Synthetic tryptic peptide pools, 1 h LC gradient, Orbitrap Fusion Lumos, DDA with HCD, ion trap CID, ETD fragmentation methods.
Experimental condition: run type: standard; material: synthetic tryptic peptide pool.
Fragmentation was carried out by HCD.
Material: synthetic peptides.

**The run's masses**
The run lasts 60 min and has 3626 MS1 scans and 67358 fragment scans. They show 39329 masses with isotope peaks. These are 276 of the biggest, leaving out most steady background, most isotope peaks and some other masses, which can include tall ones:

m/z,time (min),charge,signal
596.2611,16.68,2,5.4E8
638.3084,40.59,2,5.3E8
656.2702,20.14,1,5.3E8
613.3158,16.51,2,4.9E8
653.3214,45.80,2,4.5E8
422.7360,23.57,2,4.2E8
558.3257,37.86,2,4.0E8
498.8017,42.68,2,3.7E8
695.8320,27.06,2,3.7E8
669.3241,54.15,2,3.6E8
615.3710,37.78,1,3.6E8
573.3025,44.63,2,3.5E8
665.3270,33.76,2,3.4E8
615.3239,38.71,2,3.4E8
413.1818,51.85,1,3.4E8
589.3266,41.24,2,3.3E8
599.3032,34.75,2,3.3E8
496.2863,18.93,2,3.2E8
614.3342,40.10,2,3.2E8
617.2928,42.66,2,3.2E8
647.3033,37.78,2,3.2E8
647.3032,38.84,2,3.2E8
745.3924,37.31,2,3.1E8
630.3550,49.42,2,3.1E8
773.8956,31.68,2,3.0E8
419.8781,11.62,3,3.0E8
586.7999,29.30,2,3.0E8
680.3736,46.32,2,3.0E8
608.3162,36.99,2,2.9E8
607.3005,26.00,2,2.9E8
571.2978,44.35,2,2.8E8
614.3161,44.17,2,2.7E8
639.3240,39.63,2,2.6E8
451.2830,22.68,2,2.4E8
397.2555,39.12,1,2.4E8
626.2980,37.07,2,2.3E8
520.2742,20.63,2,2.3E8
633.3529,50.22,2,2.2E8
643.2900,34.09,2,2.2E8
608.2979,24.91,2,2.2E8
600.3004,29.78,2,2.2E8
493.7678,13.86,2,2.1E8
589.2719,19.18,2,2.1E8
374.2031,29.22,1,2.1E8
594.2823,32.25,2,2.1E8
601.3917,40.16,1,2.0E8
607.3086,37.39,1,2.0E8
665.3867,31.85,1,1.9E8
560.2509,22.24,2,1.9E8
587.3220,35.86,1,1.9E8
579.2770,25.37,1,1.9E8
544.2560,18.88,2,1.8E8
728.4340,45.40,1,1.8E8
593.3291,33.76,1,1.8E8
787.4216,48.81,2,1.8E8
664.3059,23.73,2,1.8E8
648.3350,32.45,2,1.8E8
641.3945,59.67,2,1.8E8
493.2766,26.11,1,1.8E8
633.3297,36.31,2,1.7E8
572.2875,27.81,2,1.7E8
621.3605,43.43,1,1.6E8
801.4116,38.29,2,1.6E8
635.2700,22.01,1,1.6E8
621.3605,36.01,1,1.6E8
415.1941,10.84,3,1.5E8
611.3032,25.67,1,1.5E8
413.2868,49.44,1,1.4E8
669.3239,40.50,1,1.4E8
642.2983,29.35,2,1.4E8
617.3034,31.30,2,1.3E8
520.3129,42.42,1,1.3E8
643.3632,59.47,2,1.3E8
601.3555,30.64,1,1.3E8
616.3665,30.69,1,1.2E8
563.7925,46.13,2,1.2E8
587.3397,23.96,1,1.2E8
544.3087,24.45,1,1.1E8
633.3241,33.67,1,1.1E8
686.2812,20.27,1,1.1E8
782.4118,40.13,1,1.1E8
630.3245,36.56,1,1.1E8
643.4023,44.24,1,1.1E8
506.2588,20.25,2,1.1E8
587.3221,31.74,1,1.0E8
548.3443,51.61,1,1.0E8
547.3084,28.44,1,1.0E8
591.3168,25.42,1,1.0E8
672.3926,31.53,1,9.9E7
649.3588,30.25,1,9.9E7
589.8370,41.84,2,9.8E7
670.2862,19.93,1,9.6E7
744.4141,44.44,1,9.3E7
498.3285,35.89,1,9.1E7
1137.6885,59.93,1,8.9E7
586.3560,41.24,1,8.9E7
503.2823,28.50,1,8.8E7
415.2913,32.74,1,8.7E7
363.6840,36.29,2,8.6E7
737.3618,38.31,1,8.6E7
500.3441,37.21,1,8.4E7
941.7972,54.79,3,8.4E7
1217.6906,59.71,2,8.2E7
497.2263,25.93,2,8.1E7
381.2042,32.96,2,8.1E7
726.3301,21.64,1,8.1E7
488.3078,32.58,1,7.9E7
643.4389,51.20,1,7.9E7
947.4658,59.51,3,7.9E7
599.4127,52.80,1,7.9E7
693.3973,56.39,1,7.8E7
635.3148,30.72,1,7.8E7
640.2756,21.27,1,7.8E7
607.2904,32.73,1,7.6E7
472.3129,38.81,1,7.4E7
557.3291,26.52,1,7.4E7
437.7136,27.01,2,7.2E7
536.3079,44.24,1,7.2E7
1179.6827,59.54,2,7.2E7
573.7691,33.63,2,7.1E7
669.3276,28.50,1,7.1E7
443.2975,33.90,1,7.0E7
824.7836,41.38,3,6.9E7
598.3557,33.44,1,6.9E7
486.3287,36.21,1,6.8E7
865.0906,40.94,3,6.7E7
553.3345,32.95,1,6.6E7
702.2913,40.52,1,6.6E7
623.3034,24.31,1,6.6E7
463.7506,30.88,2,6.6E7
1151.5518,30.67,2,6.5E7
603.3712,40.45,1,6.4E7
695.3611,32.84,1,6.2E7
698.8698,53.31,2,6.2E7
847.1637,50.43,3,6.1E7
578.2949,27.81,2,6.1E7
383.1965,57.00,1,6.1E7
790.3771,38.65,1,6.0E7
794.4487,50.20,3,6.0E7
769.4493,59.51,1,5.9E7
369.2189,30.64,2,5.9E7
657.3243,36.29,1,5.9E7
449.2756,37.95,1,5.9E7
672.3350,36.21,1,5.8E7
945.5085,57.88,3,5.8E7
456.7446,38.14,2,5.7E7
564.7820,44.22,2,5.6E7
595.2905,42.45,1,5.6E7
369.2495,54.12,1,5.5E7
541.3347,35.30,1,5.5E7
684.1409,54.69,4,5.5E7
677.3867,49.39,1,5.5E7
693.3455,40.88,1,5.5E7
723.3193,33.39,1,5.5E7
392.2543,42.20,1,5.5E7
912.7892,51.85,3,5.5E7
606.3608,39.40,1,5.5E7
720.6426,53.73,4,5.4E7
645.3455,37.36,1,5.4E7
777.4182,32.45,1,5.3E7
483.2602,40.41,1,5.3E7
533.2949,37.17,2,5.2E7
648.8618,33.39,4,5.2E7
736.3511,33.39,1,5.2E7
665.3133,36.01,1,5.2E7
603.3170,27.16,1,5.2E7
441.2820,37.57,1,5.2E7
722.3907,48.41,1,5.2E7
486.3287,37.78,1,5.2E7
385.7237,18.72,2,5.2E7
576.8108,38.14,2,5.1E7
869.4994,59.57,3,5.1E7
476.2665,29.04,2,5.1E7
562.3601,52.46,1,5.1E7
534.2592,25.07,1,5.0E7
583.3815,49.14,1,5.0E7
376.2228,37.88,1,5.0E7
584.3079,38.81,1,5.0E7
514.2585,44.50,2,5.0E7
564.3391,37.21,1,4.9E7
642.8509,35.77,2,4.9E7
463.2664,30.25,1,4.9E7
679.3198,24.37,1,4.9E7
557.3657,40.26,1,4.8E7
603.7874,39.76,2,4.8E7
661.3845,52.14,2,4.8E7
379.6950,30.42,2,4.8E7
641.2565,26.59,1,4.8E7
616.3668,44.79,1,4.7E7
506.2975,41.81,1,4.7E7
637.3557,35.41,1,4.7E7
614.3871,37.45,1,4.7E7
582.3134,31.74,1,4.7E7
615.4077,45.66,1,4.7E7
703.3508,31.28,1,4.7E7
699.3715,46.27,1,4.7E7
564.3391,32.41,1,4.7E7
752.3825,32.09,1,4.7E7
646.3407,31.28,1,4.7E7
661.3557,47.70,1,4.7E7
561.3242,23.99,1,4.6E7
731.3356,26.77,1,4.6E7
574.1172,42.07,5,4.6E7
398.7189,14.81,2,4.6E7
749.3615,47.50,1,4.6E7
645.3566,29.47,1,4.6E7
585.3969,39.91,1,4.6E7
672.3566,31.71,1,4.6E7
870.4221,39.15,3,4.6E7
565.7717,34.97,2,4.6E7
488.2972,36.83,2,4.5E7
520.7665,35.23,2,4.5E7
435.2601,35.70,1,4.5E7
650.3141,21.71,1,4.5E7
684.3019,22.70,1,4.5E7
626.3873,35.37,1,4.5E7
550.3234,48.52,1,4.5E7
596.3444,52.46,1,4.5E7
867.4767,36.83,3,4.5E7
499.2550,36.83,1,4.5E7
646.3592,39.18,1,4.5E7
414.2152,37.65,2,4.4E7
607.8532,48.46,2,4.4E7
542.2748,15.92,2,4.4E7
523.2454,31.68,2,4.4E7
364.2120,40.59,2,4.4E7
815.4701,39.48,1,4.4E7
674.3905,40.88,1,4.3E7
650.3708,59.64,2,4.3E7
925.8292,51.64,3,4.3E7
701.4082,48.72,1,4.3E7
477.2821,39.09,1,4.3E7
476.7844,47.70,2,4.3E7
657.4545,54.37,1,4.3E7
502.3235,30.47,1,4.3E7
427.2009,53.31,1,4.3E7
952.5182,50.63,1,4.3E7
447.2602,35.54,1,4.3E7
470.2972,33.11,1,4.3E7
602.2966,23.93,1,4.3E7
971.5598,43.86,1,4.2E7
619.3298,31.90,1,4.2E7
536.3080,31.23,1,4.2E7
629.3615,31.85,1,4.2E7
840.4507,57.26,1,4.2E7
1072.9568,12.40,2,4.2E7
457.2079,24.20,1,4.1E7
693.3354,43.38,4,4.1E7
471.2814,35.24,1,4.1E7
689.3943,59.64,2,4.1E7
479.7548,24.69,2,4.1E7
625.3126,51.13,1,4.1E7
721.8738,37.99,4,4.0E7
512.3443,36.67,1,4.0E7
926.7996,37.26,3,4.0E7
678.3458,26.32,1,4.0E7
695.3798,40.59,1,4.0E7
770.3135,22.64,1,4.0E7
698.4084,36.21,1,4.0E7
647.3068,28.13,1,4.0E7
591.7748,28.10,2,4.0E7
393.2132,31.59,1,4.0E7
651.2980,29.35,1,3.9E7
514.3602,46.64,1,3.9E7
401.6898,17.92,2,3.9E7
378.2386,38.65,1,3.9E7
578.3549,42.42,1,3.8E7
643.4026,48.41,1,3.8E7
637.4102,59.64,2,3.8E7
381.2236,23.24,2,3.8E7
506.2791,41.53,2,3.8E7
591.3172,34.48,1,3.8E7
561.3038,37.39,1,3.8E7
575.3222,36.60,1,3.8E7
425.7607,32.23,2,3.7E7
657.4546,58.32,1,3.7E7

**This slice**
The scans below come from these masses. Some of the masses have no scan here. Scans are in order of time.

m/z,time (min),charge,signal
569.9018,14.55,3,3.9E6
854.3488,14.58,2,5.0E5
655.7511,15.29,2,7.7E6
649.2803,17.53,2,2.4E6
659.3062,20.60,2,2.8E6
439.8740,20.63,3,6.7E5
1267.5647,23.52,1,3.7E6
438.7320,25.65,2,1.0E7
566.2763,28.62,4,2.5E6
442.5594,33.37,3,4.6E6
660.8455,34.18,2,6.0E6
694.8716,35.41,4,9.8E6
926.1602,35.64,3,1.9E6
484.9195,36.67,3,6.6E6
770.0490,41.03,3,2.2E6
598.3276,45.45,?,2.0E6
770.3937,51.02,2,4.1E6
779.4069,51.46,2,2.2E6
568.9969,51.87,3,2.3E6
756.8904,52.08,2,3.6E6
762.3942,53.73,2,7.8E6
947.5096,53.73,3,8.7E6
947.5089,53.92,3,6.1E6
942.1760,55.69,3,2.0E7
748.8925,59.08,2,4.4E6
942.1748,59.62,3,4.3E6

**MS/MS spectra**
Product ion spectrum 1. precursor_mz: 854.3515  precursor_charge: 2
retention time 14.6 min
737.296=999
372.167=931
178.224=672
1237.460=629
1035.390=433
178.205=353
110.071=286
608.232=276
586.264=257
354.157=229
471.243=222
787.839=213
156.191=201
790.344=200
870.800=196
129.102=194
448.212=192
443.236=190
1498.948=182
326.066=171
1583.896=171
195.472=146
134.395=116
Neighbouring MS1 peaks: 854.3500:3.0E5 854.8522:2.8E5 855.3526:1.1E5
Assigned peaks:
- y4+, 448.212
- y5+, 608.232
- y6+, 737.296
- y9+, 1035.390
- y11+, 1237.460
- b3+, 372.167
- b4+, 471.243
- b5+, 586.264
- b14++, 787.839
- b3-H2O+, 354.157
- a4+, 443.236
- immonium H, 110.071
Putative peptide: FSHVDSPNSEC[+57.0215]KGED
Confidence: 0.99

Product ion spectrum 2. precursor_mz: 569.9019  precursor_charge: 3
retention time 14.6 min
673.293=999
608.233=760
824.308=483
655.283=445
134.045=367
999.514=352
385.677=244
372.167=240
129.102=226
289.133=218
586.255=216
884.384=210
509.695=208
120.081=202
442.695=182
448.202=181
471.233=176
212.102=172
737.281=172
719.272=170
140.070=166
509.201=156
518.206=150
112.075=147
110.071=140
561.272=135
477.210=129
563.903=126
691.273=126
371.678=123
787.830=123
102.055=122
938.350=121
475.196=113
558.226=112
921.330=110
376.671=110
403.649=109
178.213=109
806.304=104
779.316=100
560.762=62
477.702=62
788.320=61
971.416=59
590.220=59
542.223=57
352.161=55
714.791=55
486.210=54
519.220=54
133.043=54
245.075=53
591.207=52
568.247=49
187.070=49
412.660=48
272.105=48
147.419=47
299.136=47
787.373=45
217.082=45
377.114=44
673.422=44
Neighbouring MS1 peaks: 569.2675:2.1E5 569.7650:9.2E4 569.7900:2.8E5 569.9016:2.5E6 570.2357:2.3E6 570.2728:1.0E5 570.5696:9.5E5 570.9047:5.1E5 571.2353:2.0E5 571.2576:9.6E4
Same neutral mass as scan 1, in a different charge state and at about the same time. Recurring here: scan 1's b3+, b4+, b5+, b14++, y4+, y5+ and y6+.
Assigned peaks:
- y1+, 134.045
- y4+, 448.202
- y5+, 608.233
- y6+, 737.281
- y7+, 824.308
- y7++, 412.660
- y8+, 938.350
- y9++, 518.206
- b3+, 372.167
- b4+, 471.233
- b5+, 586.255
- b6+, 673.293
- b7++, 385.677
- b8+, 884.384
- b8++, 442.695
- b9+, 971.416
- b9++, 486.210
- b14++, 787.830
- y2-H2O+, 245.075
- y5-H2O+, 590.220
- y5-NH3+, 591.207
- y6-H2O+, 719.272
- y7-H2O+, 806.304
- y7-H2O++, 403.649
- y8-NH3+, 921.330
- y9-H2O++, 509.201
- y9-NH3++, 509.695
- b5-H2O+, 568.247
- b6-H2O+, 655.283
- b7-H2O++, 376.671
- b9-H2O++, 477.210
- b9-NH3++, 477.702
- b10-NH3++, 542.223
- b13-NH3++, 714.791
- b14-NH3++, 779.316
- p-H2O+++, 563.903
- int GE, 187.070
- int PN, 212.102
- int SE, 217.082
- int C[+57.0215]K, 289.133
- int SPN, 299.136
- int HVD, 352.161
- int SEC[+57.0215], 377.114
- int EC[+57.0215]KG, 475.196
- immonium E, 102.055
- immonium H, 110.071
- immonium F, 120.081
- immonium C(cam), 133.043
- b14++ isotope, 788.320
Putative peptide: FSHVDSPNSEC[+57.0215]KGED
Confidence: 0.99

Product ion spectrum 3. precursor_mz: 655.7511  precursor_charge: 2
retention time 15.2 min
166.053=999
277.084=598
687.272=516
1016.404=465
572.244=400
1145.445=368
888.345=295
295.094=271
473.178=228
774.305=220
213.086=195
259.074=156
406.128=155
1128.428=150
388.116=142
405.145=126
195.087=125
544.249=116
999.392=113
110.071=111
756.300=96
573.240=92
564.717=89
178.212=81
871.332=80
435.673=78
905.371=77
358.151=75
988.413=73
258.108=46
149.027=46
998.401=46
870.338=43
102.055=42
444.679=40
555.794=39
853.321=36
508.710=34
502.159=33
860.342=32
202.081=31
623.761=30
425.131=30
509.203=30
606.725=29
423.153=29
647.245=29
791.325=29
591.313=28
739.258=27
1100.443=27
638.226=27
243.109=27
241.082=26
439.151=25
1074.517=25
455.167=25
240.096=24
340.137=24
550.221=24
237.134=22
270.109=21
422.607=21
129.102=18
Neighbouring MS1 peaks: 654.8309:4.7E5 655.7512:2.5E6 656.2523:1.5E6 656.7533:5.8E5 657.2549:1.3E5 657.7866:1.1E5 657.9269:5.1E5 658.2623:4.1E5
Assigned peaks:
- y1+, 166.053
- y2+, 295.094
- y3+, 423.153
- y6+, 739.258
- b2+, 195.087
- b3+, 358.151
- b4+, 473.178
- b5+, 572.244
- b6+, 687.272
- b7+, 774.305
- b8+, 888.345
- b8++, 444.679
- b9+, 1016.404
- b9++, 508.710
- b10+, 1145.445
- y2-H2O+, 277.084
- y3-H2O+, 405.145
- y3-NH3+, 406.128
- b3-H2O+, 340.137
- b4-H2O+, 455.167
- b7-H2O+, 756.300
- b8-H2O+, 870.338
- b8-H2O++, 435.673
- b9-H2O+, 998.401
- b10-NH3+, 1128.428
- b10-NH3++, 564.717
- a5+, 544.249
- a8+, 860.342
- a9+, 988.413
- p-NH3++, 647.245
- int SN, 202.081
- int QE-H2O, 240.096
- int NQ, 243.109
- int QE, 258.108
- immonium E, 102.055
- immonium H, 110.071
- b9++ isotope, 509.203
- b5+ isotope, 573.240
Putative peptide: HGYDVDSNQEM[+15.9949]
Confidence: 0.99

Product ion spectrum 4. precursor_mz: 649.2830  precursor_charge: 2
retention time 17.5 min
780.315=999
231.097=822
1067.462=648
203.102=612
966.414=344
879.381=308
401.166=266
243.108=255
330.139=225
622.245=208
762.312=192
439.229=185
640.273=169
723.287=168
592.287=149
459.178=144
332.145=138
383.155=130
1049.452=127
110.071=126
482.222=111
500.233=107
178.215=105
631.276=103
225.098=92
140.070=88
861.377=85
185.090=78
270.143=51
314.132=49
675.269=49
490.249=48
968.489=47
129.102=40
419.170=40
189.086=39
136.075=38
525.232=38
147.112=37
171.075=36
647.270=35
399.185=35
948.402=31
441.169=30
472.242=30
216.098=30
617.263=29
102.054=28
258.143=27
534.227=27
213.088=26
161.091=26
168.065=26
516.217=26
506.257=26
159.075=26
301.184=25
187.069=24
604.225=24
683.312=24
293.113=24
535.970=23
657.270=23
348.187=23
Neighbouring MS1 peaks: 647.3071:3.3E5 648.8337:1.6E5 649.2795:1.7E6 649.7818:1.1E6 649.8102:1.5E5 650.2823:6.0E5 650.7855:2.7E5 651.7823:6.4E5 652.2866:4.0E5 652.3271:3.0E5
Assigned peaks:
- y2+, 243.108
- y3+, 330.139
- y4+, 459.178
- y5+, 622.245
- y6+, 723.287
- y7+, 780.315
- y8+, 879.381
- y9+, 966.414
- y10+, 1067.462
- b2+, 231.097
- b3+, 332.145
- b4+, 419.170
- y2-H2O+, 225.098
- y4-H2O+, 441.169
- y8-H2O+, 861.377
- y9-H2O+, 948.402
- y10-H2O+, 1049.452
- y10-H2O++, 525.232
- b2-H2O+, 213.088
- b3-H2O+, 314.132
- b4-H2O+, 401.166
- b5-H2O+, 500.233
- a2+, 203.102
- p-H2O++, 640.273
- int GT, 159.075
- int TS-CO, 161.091
- int TS-H2O, 171.075
- int TS, 189.086
- int VGT, 258.143
- int YE, 293.113
- immonium E, 102.054
- immonium H, 110.071
- immonium Y, 136.075
Putative peptide: TETSVGTYESHS
Confidence: 0.99

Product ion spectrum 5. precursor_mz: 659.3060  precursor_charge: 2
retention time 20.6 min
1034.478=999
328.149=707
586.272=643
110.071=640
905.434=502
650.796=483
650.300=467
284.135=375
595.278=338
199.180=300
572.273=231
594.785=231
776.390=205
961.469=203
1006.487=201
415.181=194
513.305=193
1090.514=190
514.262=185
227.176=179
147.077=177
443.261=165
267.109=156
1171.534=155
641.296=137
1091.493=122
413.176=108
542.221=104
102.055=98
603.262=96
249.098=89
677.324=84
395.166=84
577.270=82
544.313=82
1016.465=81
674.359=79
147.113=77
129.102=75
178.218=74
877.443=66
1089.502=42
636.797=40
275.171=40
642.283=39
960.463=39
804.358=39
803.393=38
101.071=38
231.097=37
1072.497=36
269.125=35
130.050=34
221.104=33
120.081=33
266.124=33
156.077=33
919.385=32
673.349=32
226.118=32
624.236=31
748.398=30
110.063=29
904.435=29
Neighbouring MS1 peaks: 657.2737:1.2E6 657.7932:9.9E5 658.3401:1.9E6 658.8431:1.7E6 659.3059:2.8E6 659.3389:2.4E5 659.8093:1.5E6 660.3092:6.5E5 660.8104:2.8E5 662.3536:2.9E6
Assigned peaks:
- y1+, 147.077
- y2+, 284.135
- y3+, 413.176
- y4+, 542.221
- y5+, 641.296
- y6+, 804.358
- y7+, 919.385
- y9++, 594.785
- b4+, 514.262
- b5+, 677.324
- b6+, 776.390
- b7+, 905.434
- b8+, 1034.478
- b9+, 1171.534
- b9++, 586.272
- y1-NH3+, 130.050
- y2-H2O+, 266.124
- y2-NH3+, 267.109
- y3-H2O+, 395.166
- b2-NH3+, 269.125
- b8-H2O+, 1016.465
- b9-H2O++, 577.270
- a1+, 102.055
- a6+, 748.398
- a7+, 877.443
- a8+, 1006.487
- p-H2O++, 650.300
- p-NH3++, 650.796
- immonium Q, 101.071
- immonium H, 110.071
- y9++ isotope, 595.278
Putative peptide: ERLDYVEEHQ
Confidence: 0.99

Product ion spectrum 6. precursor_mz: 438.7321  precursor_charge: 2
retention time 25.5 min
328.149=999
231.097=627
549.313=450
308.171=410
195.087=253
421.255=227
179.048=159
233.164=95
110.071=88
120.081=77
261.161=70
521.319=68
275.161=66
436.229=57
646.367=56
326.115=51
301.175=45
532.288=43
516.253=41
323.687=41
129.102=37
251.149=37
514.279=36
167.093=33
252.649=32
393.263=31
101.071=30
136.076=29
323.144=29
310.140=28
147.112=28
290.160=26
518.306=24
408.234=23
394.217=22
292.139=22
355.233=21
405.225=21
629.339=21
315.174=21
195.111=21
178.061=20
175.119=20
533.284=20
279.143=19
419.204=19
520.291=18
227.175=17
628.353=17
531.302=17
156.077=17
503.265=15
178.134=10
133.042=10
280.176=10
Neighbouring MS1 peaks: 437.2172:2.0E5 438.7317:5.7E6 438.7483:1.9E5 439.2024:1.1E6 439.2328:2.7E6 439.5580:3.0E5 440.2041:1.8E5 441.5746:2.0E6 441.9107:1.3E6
Assigned peaks:
- y2+, 231.097
- y3+, 328.149
- b2+, 195.087
- b3+, 308.171
- b4+, 421.255
- b5+, 549.313
- b5++, 275.161
- b6+, 646.367
- b6++, 323.687
- y3-H2O+, 310.140
- b3-H2O+, 290.160
- b5-H2O+, 531.302
- b5-NH3+, 532.288
- b6-H2O+, 628.353
- b6-NH3+, 629.339
- b6-NH3++, 315.174
- a2+, 167.093
- a3+, 280.176
- a4+, 393.263
- a5+, 521.319
- int PP, 195.111
- int LL, 227.175
- int HL, 251.149
- int LLQ, 355.233
- immonium Q, 101.071
- immonium H, 110.071
- b5-NH3+ isotope, 533.284
Putative peptide: GHLLQPPD
Confidence: 0.99

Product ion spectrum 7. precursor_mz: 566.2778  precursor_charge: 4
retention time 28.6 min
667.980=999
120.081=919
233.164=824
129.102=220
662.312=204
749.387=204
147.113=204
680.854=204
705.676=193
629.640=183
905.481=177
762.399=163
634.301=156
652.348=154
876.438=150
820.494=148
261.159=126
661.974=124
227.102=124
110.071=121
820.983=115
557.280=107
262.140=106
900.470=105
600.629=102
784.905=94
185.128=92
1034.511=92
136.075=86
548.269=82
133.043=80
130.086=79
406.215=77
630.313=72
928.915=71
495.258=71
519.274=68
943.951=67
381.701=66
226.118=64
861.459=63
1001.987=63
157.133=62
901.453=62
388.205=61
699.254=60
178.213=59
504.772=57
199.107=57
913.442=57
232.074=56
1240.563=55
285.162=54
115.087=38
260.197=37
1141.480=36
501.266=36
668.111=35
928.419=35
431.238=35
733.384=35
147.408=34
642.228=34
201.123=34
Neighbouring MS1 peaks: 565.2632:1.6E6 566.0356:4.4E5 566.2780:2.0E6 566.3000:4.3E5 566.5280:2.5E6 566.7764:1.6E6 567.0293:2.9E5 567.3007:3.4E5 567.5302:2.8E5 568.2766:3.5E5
Assigned peaks:
- y1+, 147.113
- y2+, 262.140
- y5+, 519.274
- y6+, 634.301
- y7+, 762.399
- y7++, 381.701
- y8+, 861.459
- y8++, 431.238
- y9++, 504.772
- y12++, 652.348
- y13++, 680.854
- y14++, 749.387
- y15++, 784.905
- y17+++, 600.629
- y18++, 943.951
- y18+++, 629.640
- y19+++, 667.980
- y20+++, 705.676
- b2+, 261.159
- y1-H2O+, 129.102
- y1-NH3+, 130.086
- y5-H2O+, 501.266
- a2+, 233.164
- int PT, 199.107
- int C[+57.0215]A, 232.074
- immonium H, 110.071
- immonium F, 120.081
- immonium C(cam), 133.043
Putative peptide: FIDSC[+57.0215]AAHGPPTFVKDSAVDK
Confidence: 0.99

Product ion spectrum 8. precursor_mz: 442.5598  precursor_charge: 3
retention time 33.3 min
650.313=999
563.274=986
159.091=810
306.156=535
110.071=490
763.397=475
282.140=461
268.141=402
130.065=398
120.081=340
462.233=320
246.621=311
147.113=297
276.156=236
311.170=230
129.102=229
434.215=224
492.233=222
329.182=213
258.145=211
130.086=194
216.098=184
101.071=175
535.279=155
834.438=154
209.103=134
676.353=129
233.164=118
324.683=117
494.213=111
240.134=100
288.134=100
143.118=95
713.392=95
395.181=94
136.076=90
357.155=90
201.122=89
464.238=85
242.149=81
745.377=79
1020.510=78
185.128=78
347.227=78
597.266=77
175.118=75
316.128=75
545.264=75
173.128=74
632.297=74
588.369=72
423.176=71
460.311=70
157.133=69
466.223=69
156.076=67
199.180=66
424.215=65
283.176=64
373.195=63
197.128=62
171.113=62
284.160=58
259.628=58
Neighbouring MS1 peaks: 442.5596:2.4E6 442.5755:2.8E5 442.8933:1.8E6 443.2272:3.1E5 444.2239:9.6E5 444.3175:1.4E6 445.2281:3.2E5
Assigned peaks:
- y1+, 147.113
- y2+, 276.156
- y3+, 462.233
- y5+, 650.313
- y7+, 834.438
- y8+, 1020.510
- b3+, 306.156
- b4+, 492.233
- b4++, 246.621
- b5+, 563.274
- b5++, 282.140
- b6+, 676.353
- b7+, 763.397
- y1-H2O+, 129.102
- y1-NH3+, 130.086
- y2-H2O+, 258.145
- y2-NH3++, 130.065
- y5-H2O+, 632.297
- b5-H2O+, 545.264
- b7-H2O+, 745.377
- b7-H2O++, 373.195
- a4+, 464.238
- a5+, 535.279
- int AL-CO, 157.133
- int LS-CO, 173.128
- int AL, 185.128
- int LS, 201.122
- int AH, 209.103
- int TW, 288.134
- int WE, 316.128
- int AHW, 395.181
- int AHWA, 466.223
- immonium H, 110.071
- immonium W, 159.091
Putative peptide: PAHWALSTWEK
Confidence: 0.99

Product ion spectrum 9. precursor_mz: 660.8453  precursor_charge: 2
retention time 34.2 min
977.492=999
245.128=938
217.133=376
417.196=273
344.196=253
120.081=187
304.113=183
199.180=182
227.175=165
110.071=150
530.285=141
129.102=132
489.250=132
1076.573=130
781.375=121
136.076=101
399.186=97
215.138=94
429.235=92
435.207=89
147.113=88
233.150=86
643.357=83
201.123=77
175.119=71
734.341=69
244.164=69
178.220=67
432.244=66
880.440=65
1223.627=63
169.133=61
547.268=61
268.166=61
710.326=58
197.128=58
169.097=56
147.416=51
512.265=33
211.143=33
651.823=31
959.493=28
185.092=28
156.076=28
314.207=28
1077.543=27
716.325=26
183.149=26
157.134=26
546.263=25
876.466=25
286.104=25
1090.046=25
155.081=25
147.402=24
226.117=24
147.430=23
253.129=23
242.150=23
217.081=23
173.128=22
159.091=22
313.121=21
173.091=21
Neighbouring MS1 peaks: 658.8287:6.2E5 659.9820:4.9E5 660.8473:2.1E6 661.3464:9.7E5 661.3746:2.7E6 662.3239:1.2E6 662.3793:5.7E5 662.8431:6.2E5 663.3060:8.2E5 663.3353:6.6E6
Assigned peaks:
- y1+, 147.113
- y2+, 244.164
- y4+, 432.244
- y5+, 547.268
- y7+, 781.375
- y8+, 880.440
- y9+, 977.492
- y9++, 489.250
- y11+, 1223.627
- b2+, 245.128
- b3+, 344.196
- y1-H2O+, 129.102
- a2+, 217.133
- int VP-CO, 169.133
- int SP, 185.092
- int VP, 197.128
- int DT, 217.081
- int PVA, 268.166
- int DTS-H2O, 286.104
- int DTS, 304.113
- int PVAYD, 546.263
- immonium F, 120.081
- immonium Y, 136.076
Putative peptide: PFVPVAYDTSPK
Confidence: 0.99

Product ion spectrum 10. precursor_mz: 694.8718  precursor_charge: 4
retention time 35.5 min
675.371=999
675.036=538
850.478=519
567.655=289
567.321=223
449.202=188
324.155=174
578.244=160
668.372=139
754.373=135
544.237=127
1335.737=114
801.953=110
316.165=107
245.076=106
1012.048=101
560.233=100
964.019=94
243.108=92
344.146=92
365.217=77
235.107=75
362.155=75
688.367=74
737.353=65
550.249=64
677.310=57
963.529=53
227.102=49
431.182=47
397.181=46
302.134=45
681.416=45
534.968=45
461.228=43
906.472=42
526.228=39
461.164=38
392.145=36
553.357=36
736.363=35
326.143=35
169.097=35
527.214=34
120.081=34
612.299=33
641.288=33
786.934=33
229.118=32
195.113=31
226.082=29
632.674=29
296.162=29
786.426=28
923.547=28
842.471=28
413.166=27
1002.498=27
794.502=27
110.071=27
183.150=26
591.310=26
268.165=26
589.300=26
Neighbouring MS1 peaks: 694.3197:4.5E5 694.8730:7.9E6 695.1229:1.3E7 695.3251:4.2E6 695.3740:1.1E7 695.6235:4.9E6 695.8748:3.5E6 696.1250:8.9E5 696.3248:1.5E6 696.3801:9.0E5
Assigned peaks:
- y4+, 553.357
- y5+, 681.416
- y6+, 794.502
- y7+, 923.547
- y11+, 1335.737
- y11++, 668.372
- y14++, 801.953
- y14+++, 534.968
- y15++, 850.478
- y15+++, 567.321
- y17++, 963.529
- y18++, 1012.048
- y18+++, 675.036
- b2+, 243.108
- b5+, 544.237
- b6+, 641.288
- b7+, 754.373
- b2-NH3+, 226.082
- b3-H2O+, 326.143
- b4-H2O+, 397.181
- b5-H2O+, 526.228
- b5-NH3+, 527.214
- b7-H2O+, 736.363
- b7-NH3+, 737.353
- a3+, 316.165
- int PA, 169.097
- int PP, 195.113
- int EP, 227.102
- int EV, 229.118
- int PAV, 268.165
- int TAE, 302.134
- int PPE, 324.155
- int PPAV, 365.217
- int PPEPPA, 589.300
- int PEPPAV, 591.310
- immonium H, 110.071
- y15+++ isotope, 567.655
- y18+++ isotope, 675.371
- y17++ isotope, 964.019
Putative peptide: NQTAEPLPPEPPAVPSEVELQHLRK
Confidence: 0.99

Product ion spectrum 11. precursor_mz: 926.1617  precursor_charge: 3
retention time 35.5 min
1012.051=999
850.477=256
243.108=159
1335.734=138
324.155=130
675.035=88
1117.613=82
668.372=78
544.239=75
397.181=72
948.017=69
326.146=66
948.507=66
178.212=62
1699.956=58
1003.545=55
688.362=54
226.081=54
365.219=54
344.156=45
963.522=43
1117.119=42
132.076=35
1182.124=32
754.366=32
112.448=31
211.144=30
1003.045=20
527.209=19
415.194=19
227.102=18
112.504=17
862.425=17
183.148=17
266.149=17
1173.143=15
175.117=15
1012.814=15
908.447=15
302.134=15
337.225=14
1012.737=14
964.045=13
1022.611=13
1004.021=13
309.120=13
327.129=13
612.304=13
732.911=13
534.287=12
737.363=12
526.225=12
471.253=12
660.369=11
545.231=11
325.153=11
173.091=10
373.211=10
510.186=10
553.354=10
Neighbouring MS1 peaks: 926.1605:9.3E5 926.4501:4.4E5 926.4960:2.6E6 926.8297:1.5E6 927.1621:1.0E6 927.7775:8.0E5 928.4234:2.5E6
The same neutral mass as scan 10, in a different charge state and at about the same time. The peaks in common include that scan's b5+, b7+, y4+, y11+, y11++, y15++, y17++ and y18++.
Assigned peaks:
- y4+, 553.354
- y8+, 1022.611
- y11+, 1335.734
- y11++, 668.372
- y15+, 1699.956
- y15++, 850.477
- y17++, 963.522
- y18++, 1012.051
- y20++, 1117.119
- b2+, 243.108
- b3+, 344.156
- b4+, 415.194
- b5+, 544.239
- b7+, 754.366
- y18-H2O++, 1003.045
- y18-NH3++, 1003.545
- b2-NH3+, 226.081
- b3-H2O+, 326.146
- b3-NH3+, 327.129
- b4-H2O+, 397.181
- b5-H2O+, 526.225
- b5-NH3+, 527.209
- int TA, 173.091
- int PL-CO, 183.148
- int PL, 211.144
- int EP, 227.102
- int PPA, 266.149
- int TAE, 302.134
- int PPE, 324.155
- int PPAV, 365.219
- int PLPPE, 534.287
- int PPE isotope, 325.153
- y20++ isotope, 1117.613
Putative peptide: NQTAEPLPPEPPAVPSEVELQHLRK
Confidence: 0.90

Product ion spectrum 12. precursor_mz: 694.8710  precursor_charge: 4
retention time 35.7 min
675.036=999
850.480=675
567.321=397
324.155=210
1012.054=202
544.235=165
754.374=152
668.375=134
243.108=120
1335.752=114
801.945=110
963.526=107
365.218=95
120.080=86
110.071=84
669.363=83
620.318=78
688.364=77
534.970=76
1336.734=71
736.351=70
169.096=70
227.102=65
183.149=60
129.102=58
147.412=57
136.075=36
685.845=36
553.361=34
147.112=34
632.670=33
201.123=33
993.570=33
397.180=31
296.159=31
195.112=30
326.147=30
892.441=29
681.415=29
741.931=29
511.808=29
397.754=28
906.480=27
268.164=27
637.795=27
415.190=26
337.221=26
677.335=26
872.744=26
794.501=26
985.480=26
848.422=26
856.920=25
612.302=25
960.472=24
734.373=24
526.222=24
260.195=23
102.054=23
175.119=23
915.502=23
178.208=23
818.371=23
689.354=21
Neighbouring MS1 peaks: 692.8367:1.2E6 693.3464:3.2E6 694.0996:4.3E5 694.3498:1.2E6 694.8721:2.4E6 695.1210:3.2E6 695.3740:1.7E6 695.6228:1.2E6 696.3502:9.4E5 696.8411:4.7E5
Same precursor as scan 10 and at about the same time. Shared peaks include scan 10's y11++, y14++, y14+++, y15++, y15+++, y17++, y18++ and y18+++.
Assigned peaks:
- y1+, 147.112
- y4+, 553.361
- y5+, 681.415
- y6+, 794.501
- y6++, 397.754
- y8++, 511.808
- y11+, 1335.752
- y11++, 668.375
- y14++, 801.945
- y14+++, 534.970
- y15++, 850.480
- y15+++, 567.321
- y17++, 963.526
- y18++, 1012.054
- y18+++, 675.036
- b2+, 243.108
- b4+, 415.190
- b5+, 544.235
- b7+, 754.374
- y1-H2O+, 129.102
- b3-H2O+, 326.147
- b4-H2O+, 397.180
- b5-H2O+, 526.222
- int PA, 169.096
- int PP, 195.112
- int EP, 227.102
- int PAV, 268.164
- int PPE, 324.155
- int PPAV, 365.218
- immonium E, 102.054
- immonium H, 110.071
- y11+ isotope, 1336.734
Putative peptide: NQTAEPLPPEPPAVPSEVELQHLRK
Confidence: 0.99

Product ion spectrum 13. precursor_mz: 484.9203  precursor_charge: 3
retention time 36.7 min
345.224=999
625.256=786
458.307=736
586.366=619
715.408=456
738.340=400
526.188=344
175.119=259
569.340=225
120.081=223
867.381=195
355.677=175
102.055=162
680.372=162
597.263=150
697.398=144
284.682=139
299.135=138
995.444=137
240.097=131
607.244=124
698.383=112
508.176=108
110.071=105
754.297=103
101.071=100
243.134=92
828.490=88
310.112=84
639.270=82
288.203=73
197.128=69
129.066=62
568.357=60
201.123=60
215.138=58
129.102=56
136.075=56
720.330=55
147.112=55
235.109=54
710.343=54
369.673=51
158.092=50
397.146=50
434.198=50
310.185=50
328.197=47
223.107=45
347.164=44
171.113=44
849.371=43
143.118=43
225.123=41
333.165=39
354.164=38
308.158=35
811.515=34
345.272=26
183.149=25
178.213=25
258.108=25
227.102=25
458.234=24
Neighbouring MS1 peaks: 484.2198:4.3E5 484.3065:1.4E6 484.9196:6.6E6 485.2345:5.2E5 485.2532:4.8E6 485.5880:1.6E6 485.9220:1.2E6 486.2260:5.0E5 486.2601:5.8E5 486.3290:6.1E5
Assigned peaks:
- y1+, 175.119
- y2+, 288.203
- y3+, 345.224
- y4+, 458.307
- y5+, 586.366
- y6+, 715.408
- y7+, 828.490
- b3+, 310.112
- b4+, 397.146
- b5+, 526.188
- b6+, 625.256
- b7+, 738.340
- b7++, 369.673
- b8+, 867.381
- b8++, 434.198
- b9+, 995.444
- y1-NH3+, 158.092
- y3-NH3+, 328.197
- y5-NH3+, 569.340
- y6-H2O+, 697.398
- b5-H2O+, 508.176
- b6-H2O+, 607.244
- b7-H2O+, 720.330
- b8-H2O+, 849.371
- a6+, 597.263
- a7+, 710.343
- int LG-CO, 143.118
- int LG, 171.113
- int LE-CO, 215.138
- int LE-H2O, 225.123
- int EQ-H2O, 240.097
- int LE, 243.134
- int EQ, 258.108
- immonium Q, 101.071
- immonium E, 102.055
- immonium H, 110.071
Putative peptide: GDHSEVLEQLGLR
Confidence: 0.99

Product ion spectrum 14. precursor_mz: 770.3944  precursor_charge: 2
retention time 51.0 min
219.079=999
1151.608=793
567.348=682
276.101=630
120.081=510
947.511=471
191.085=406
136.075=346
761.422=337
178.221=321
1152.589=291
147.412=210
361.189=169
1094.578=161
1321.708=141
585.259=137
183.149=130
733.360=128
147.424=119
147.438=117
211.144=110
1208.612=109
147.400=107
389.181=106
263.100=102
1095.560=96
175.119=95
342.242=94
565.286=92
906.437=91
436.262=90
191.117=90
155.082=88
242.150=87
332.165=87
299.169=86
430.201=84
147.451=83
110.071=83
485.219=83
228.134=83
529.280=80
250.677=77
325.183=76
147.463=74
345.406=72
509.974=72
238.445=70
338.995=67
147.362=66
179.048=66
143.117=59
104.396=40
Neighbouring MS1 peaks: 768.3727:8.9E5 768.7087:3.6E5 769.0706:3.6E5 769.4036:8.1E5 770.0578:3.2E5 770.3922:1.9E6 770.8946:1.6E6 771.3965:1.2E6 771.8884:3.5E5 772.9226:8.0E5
Assigned peaks:
- y3+, 342.242
- y6+, 567.348
- y8+, 761.422
- y9+, 947.511
- y10+, 1094.578
- y11+, 1151.608
- y13+, 1321.708
- b2+, 219.079
- b3+, 276.101
- b4+, 389.181
- b2-CH4SO+, 155.082
- b4-CH4SO+, 325.183
- b6-CH4SO+, 529.280
- a2+, 191.085
- a4+, 361.189
- int PL-CO, 183.149
- int PL, 211.144
- int GLG, 228.134
- int AGL, 242.150
- int AGLG, 299.169
- immonium H, 110.071
- immonium F, 120.081
Putative peptide: M[+15.9949]AGLGFWGHPAGPLL
Confidence: 0.99

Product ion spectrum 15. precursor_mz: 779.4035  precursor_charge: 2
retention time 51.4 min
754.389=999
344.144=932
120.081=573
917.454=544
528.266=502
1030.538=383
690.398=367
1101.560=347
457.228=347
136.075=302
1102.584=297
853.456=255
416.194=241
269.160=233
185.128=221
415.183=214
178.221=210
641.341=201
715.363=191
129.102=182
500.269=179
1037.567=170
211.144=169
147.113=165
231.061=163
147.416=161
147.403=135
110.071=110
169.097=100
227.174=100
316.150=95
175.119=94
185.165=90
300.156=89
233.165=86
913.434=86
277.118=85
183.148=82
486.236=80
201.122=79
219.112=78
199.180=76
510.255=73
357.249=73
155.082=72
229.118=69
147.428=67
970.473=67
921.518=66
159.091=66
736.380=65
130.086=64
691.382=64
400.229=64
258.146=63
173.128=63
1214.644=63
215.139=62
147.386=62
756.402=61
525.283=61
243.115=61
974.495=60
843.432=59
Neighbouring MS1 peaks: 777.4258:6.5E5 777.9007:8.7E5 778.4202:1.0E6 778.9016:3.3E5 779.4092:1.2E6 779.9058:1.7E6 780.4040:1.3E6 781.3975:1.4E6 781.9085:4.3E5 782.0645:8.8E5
Assigned peaks:
- y2+, 269.160
- y3+, 416.194
- y6+, 754.389
- y7+, 917.454
- y8+, 1030.538
- b2+, 231.061
- b3+, 344.144
- b4+, 457.228
- b5+, 528.266
- y6-CH4SO+, 690.398
- y7-CH4SO+, 853.456
- y9-CH4SO+, 1037.567
- b5-H2O+, 510.255
- a3+, 316.150
- a5+, 500.269
- int IA, 185.128
- int II-CO, 199.180
- int DI-CO, 201.122
- int II, 227.174
- int DI, 229.118
- int PQLM[+15.9949], 486.236
- immonium H, 110.071
- immonium Y, 136.075
Putative peptide: DDIIALYPQLM[+15.9949]HL
Confidence: 0.99

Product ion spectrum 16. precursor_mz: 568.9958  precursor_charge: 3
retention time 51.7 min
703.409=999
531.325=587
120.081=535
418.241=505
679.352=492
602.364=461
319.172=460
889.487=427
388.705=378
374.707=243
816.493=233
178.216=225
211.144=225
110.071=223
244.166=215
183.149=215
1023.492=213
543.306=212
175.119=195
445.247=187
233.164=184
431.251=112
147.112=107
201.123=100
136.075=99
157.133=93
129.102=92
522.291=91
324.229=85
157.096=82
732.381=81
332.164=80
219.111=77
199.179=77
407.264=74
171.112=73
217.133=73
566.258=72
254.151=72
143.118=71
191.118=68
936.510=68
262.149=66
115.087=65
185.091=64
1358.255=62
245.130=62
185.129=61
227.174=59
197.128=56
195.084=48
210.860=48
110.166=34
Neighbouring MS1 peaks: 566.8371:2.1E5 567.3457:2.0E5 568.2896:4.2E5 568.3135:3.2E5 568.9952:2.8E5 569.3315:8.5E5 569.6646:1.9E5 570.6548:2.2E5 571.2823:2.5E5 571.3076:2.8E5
Assigned peaks:
- y1+, 175.119
- y2+, 262.149
- y3+, 319.172
- y4+, 418.241
- y5+, 531.325
- y6+, 602.364
- y7+, 703.409
- y8+, 816.493
- b7+, 679.352
- b8++, 388.705
- b9+, 889.487
- b9++, 445.247
- b11-H2O++, 543.306
- int VG-CO, 129.102
- int LG-CO, 143.118
- int VG, 157.096
- int AL-CO, 157.133
- int LG, 171.112
- int LP-CO, 183.149
- int AL, 185.129
- int LI-CO, 199.179
- int SL, 201.123
- int LP, 211.144
- int LI, 227.174
- int LPL, 324.229
- immonium H, 110.071
Putative peptide: GNHSLGLPLITALVGSR
Confidence: 0.99

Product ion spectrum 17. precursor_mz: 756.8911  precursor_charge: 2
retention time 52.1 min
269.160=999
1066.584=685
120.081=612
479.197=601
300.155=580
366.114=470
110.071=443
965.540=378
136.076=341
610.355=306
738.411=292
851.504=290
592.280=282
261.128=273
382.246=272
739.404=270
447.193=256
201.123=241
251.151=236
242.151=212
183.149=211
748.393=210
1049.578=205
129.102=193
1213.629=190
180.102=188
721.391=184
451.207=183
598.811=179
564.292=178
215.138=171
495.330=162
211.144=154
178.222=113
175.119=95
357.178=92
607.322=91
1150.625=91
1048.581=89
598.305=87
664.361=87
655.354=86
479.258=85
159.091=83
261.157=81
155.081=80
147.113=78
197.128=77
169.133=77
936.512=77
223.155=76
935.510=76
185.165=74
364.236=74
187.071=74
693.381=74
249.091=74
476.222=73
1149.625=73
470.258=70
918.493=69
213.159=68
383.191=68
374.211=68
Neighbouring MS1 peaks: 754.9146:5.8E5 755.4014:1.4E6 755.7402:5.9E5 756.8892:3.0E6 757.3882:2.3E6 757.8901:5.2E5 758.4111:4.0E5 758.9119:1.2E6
Assigned peaks:
- y2+, 269.160
- y3+, 382.246
- y4+, 495.330
- y5+, 610.355
- y6+, 738.411
- y7+, 851.504
- y8+, 965.540
- y9+, 1066.584
- y10+, 1213.629
- y10++, 607.322
- b2+, 187.071
- b3+, 300.155
- b4+, 447.193
- y2-H2O+, 251.151
- y3-H2O+, 364.236
- y9-H2O+, 1048.581
- y9-NH3+, 1049.578
- y10-CH4SO+, 1149.625
- y10-H2O++, 598.305
- y10-NH3++, 598.811
- y11-NH3++, 655.354
- b4-CH4SO+, 383.191
- p-NH3++, 748.393
- int LQ, 242.151
- int M[+15.9949]T, 249.091
- int IM[+15.9949], 261.128
- int LQD, 357.178
- int LQDI, 470.258
- int IM[+15.9949]TN, 476.222
- int DIIH, 479.258
- immonium H, 110.071
- y6+ isotope, 739.404
- y10-CH4SO+ isotope, 1150.625
Putative peptide: ADIM[+15.9949]TNLQDIIHL
Confidence: 0.99

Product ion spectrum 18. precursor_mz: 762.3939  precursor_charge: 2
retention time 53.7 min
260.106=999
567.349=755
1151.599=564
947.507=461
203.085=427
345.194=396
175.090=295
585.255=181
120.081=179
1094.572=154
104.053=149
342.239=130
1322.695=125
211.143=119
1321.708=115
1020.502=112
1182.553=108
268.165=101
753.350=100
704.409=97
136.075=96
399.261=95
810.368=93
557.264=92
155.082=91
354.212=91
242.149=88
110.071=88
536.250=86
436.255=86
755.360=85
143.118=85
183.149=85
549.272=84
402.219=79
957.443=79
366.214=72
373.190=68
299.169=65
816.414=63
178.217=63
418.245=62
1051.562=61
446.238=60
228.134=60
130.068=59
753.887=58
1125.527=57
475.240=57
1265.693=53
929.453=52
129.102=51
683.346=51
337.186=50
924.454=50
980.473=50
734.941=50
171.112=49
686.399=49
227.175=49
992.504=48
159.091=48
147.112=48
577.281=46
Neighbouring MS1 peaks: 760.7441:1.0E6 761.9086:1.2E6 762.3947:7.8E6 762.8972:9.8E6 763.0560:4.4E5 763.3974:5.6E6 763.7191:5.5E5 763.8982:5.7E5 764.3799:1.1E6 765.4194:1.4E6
Compared with scan 14, this peptide measures about 16.00 Da lighter. Recurring here: that scan's y3+, y6+, y9+, y10+, y11+ and y13+. Moved by the same mass: scan 14's b2+ to 203.085, b3+ to 260.106, b4+ to 373.190.
Assigned peaks:
- y3+, 342.239
- y4+, 399.261
- y6+, 567.349
- y7+, 704.409
- y9+, 947.507
- y10+, 1094.572
- y11+, 1151.599
- y13+, 1321.708
- b2+, 203.085
- b3+, 260.106
- b4+, 373.190
- b6+, 577.281
- b9+, 957.443
- b11+, 1125.527
- b12+, 1182.553
- y2-H2O+, 227.175
- a2+, 175.090
- a4+, 345.194
- a9+, 929.453
- p-NH3++, 753.887
- int GL-CO, 143.118
- int GP, 155.082
- int GL, 171.112
- int PL-CO, 183.149
- int PL, 211.143
- int GLG, 228.134
- int AGL, 242.149
- int GPL, 268.165
- int AGLG, 299.169
- int PAGPL, 436.255
- immonium M, 104.053
- immonium H, 110.071
- immonium F, 120.081
- immonium W, 159.091
- y13+ isotope, 1322.695
Putative peptide: MAGLGFWGHPAGPLL
Confidence: 0.99

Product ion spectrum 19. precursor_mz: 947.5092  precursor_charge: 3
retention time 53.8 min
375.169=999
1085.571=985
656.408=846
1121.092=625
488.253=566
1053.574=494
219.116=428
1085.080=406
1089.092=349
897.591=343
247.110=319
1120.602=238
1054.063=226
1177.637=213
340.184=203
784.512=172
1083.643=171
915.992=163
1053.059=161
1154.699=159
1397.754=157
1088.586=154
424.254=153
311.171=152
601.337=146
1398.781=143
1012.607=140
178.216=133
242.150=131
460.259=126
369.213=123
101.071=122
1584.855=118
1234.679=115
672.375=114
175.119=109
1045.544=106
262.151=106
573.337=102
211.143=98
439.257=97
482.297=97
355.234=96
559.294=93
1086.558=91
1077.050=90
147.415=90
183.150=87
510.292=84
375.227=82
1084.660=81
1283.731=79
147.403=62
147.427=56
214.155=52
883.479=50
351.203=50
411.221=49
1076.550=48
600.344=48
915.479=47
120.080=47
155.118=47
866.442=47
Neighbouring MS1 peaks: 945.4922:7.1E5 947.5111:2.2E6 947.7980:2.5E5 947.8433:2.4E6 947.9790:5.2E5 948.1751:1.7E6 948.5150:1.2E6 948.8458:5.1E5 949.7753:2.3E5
Assigned peaks:
- y1+, 175.119
- y2+, 262.151
- y3+, 375.227
- y6+, 656.408
- y7+, 784.512
- y8+, 897.591
- y9+, 1012.607
- y10+, 1083.643
- y11+, 1154.699
- y12+, 1283.731
- y13+, 1397.754
- y16++, 915.479
- y19++, 1085.080
- y20++, 1120.602
- b2+, 247.110
- b3+, 375.169
- b4+, 488.253
- b5+, 601.337
- b6+, 672.375
- y16-CH4SO++, 883.479
- y19-CH4SO++, 1053.059
- y19-NH3++, 1076.550
- y20-CH4SO++, 1088.586
- b3-CH4SO+, 311.171
- b4-CH4SO+, 424.254
- a2+, 219.116
- a4+, 460.259
- a5+, 573.337
- int PL-CO, 183.150
- int PL, 211.143
- int QL-CO, 214.155
- int QL, 242.150
- int PLE, 340.184
- int QLI, 355.234
- int APLE, 411.221
- int PLEV, 439.257
- int PLALS, 482.297
- immonium Q, 101.071
- y19-NH3++ isotope, 1077.050
- y10+ isotope, 1084.660
- y19++ isotope, 1085.571
- y20-CH4SO++ isotope, 1089.092
- y20++ isotope, 1121.092
Putative peptide: M[+15.9949]VQLIAPLEVM[+15.9949]WNEAADLKPLALSR
Confidence: 0.99

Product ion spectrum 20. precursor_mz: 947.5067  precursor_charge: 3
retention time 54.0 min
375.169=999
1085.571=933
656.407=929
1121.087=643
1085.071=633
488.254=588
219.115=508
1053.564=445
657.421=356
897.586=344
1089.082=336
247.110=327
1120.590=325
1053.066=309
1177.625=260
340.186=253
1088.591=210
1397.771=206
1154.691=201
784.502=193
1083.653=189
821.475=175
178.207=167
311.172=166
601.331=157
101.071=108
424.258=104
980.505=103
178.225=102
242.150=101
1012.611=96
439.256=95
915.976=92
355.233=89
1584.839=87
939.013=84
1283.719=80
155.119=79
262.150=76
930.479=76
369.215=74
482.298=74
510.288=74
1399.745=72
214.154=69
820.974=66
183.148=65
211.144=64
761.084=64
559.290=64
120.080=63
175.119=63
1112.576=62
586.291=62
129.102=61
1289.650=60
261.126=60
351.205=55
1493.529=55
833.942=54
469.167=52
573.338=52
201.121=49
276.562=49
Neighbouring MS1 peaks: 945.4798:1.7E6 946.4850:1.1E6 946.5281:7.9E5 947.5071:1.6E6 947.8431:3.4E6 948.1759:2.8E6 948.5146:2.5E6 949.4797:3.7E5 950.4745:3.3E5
The same precursor as scan 19 and at about the same time. Shared peaks include that scan's y8+, y9+, y10+, y11+, y12+, y13+, y19++ and y20++.
Assigned peaks:
- y1+, 175.119
- y2+, 262.150
- y6+, 656.407
- y7+, 784.502
- y8+, 897.586
- y9+, 1012.611
- y10+, 1083.653
- y11+, 1154.691
- y12+, 1283.719
- y13+, 1397.771
- y19++, 1085.071
- y20++, 1120.590
- b2+, 247.110
- b3+, 375.169
- b4+, 488.254
- b5+, 601.331
- y19-CH4SO++, 1053.066
- y20-CH4SO++, 1088.591
- b3-CH4SO+, 311.172
- b4-CH4SO+, 424.258
- a2+, 219.115
- a5+, 573.338
- int PL-CO, 183.148
- int LS, 201.121
- int PL, 211.144
- int QL-CO, 214.154
- int QL, 242.150
- int PLE, 340.186
- int QLI, 355.233
- int PLEV, 439.256
- int PLALS, 482.298
- int PLEVM[+15.9949], 586.291
- immonium Q, 101.071
- y6+ isotope, 657.421
- y19-CH4SO++ isotope, 1053.564
- y19++ isotope, 1085.571
- y20-CH4SO++ isotope, 1089.082
- y20++ isotope, 1121.087
Putative peptide: M[+15.9949]VQLIAPLEVM[+15.9949]WNEAADLKPLALSR
Confidence: 0.99

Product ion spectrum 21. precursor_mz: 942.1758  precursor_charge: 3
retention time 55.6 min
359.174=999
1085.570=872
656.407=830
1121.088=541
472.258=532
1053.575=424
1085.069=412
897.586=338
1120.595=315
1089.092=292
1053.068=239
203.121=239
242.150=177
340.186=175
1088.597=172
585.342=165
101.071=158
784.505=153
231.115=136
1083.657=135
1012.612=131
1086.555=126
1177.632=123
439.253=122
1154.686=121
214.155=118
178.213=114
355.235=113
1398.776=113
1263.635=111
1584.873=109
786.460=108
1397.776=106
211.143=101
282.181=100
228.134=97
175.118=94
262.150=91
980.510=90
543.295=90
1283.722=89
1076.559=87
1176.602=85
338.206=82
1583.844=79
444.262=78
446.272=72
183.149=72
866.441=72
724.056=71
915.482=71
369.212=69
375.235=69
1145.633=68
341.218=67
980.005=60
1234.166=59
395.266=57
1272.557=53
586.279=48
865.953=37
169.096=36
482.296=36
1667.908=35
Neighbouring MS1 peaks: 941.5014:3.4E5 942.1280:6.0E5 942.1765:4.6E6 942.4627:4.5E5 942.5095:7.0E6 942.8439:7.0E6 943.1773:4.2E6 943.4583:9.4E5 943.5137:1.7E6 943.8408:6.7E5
Against scan 20, this peptide measures about 15.99 Da lighter. Recurring here: scan 20's y7+, y8+, y9+, y10+, y11+, y12+, y13+ and y20++. Shifted by that mass: scan 20's b2+ to 231.115, b3+ to 359.174, b4+ to 472.258, b5+ to 585.342.
Assigned peaks:
- y1+, 175.118
- y2+, 262.150
- y3+, 375.235
- y4+, 446.272
- y6+, 656.407
- y7+, 784.505
- y8+, 897.586
- y9+, 1012.612
- y10+, 1083.657
- y11+, 1154.686
- y12+, 1283.722
- y13+, 1397.776
- y14+, 1583.844
- y15++, 865.953
- y16++, 915.482
- y17++, 980.005
- y20++, 1120.595
- b2+, 231.115
- b3+, 359.174
- b4+, 472.258
- b5+, 585.342
- y20-CH4SO++, 1088.597
- a2+, 203.121
- a4+, 444.262
- int AP, 169.096
- int PL-CO, 183.149
- int PL, 211.143
- int QL-CO, 214.155
- int VQ, 228.134
- int QL, 242.150
- int IAP, 282.181
- int PLE, 340.186
- int VQL, 341.218
- int QLI, 355.235
- int LIAP, 395.266
- int PLEV, 439.253
- int PLALS, 482.296
- immonium Q, 101.071
- y15++ isotope, 866.441
- y17++ isotope, 980.510
- y20-CH4SO++ isotope, 1089.092
- y20++ isotope, 1121.088
- y13+ isotope, 1398.776
- y14+ isotope, 1584.873
Putative peptide: MVQLIAPLEVM[+15.9949]WNEAADLKPLALSR
Confidence: 0.99

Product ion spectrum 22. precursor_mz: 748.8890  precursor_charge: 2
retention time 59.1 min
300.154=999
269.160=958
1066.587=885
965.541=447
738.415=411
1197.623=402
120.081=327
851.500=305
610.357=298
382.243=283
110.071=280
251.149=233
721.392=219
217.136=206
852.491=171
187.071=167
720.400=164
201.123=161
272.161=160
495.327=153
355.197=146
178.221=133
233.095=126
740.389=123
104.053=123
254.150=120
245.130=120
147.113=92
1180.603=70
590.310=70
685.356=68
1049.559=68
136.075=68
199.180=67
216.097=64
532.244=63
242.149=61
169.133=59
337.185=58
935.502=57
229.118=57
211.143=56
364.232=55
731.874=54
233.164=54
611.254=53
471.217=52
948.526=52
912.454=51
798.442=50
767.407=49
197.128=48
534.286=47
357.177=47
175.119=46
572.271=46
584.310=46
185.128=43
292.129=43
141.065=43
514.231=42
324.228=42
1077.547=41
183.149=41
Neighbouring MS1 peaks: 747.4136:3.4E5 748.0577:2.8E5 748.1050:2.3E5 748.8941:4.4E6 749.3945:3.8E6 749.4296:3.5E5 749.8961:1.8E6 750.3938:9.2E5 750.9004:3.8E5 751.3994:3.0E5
Relative to scan 17, the neutral mass is about 16.00 Da lighter. Shared peaks include that scan's y2+, y3+, y4+, y5+, y6+, y7+, y8+ and y9+. Shifted by that mass: that scan's y10+ to 1197.623.
Assigned peaks:
- y2+, 269.160
- y3+, 382.243
- y4+, 495.327
- y5+, 610.357
- y6+, 738.415
- y7+, 851.500
- y8+, 965.541
- y9+, 1066.587
- y10+, 1197.623
- b2+, 187.071
- b3+, 300.154
- b5+, 532.244
- y2-H2O+, 251.149
- y3-H2O+, 364.232
- y6-H2O+, 720.400
- y6-NH3+, 721.392
- y8-NH3+, 948.526
- y9-NH3+, 1049.559
- y10-NH3+, 1180.603
- y10-H2O++, 590.310
- b5-H2O+, 514.231
- a3+, 272.161
- int DI-CO, 201.123
- int TN, 216.097
- int IM-CO, 217.136
- int DI, 229.118
- int MT, 233.095
- int LQ, 242.149
- int IM, 245.130
- int LQD, 357.177
- int NLQD, 471.217
- immonium M, 104.053
- immonium H, 110.071
- y7+ isotope, 852.491
Putative peptide: ADIMTNLQDIIHL
Confidence: 0.99

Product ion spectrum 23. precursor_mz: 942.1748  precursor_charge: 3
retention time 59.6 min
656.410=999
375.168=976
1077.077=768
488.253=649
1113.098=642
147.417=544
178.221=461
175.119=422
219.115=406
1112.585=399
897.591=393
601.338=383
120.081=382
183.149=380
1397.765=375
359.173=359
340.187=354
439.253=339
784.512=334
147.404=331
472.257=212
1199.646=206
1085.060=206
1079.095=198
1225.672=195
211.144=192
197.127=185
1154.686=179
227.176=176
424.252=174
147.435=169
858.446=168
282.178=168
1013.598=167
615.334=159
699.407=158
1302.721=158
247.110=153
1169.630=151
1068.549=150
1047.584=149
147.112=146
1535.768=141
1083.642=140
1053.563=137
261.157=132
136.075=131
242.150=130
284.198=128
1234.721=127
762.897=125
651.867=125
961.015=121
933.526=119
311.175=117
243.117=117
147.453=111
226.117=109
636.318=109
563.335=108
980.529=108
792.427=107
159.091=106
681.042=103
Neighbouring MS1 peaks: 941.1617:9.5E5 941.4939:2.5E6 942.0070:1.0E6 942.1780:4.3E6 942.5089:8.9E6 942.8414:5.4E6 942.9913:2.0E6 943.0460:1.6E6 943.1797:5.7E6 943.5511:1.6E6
Same precursor as scan 21, but 4 min later. A modification may sit on another residue here, which would move the fragments between the two sites. Recurring here: that scan's y1+, y6+, y7+, y8+, y10+, y11+ and y13+.
Assigned peaks:
- y1+, 175.119
- y6+, 656.410
- y7+, 784.512
- y8+, 897.591
- y10+, 1083.642
- y11+, 1154.686
- y13+, 1397.765
- y13++, 699.407
- y14++, 792.427
- y19++, 1077.077
- y20++, 1112.585
- b2+, 247.110
- b3+, 375.168
- b4+, 488.253
- b5+, 601.338
- b19++, 1085.060
- y19-NH3++, 1068.549
- b3-CH4SO+, 311.175
- b4-CH4SO+, 424.252
- a2+, 219.115
- int PL-CO, 183.149
- int PL, 211.144
- int LI, 227.176
- int QL, 242.150
- int IAP, 282.178
- int PLE, 340.187
- int PLEV, 439.253
- immonium W, 159.091
- y20++ isotope, 1113.098
Putative peptide: M[+15.9949]VQLIAPLEVMWNEAADLKPLALSR
Confidence: 0.99

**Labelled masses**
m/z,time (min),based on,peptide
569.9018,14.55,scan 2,FSHVDSPNSEC[+57.0215]KGED
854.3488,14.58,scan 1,FSHVDSPNSEC[+57.0215]KGED
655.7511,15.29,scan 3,HGYDVDSNQEM[+15.9949]
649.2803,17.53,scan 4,TETSVGTYESHS
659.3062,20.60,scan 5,ERLDYVEEHQ
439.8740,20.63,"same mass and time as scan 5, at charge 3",ERLDYVEEHQ
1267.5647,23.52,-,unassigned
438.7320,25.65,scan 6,GHLLQPPD
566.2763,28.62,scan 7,FIDSC[+57.0215]AAHGPPTFVKDSAVDK
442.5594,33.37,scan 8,PAHWALSTWEK
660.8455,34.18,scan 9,PFVPVAYDTSPK
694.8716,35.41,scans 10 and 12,NQTAEPLPPEPPAVPSEVELQHLRK
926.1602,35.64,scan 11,NQTAEPLPPEPPAVPSEVELQHLRK
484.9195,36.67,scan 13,GDHSEVLEQLGLR
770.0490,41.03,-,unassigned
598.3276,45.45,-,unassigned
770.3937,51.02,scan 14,M[+15.9949]AGLGFWGHPAGPLL
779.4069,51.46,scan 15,DDIIALYPQLM[+15.9949]HL
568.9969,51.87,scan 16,GNHSLGLPLITALVGSR
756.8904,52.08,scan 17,ADIM[+15.9949]TNLQDIIHL
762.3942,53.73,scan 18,MAGLGFWGHPAGPLL
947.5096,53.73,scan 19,M[+15.9949]VQLIAPLEVM[+15.9949]WNEAADLKPLALSR
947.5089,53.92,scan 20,M[+15.9949]VQLIAPLEVM[+15.9949]WNEAADLKPLALSR
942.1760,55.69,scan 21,MVQLIAPLEVM[+15.9949]WNEAADLKPLALSR
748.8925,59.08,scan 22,ADIMTNLQDIIHL
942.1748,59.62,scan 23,M[+15.9949]VQLIAPLEVMWNEAADLKPLALSR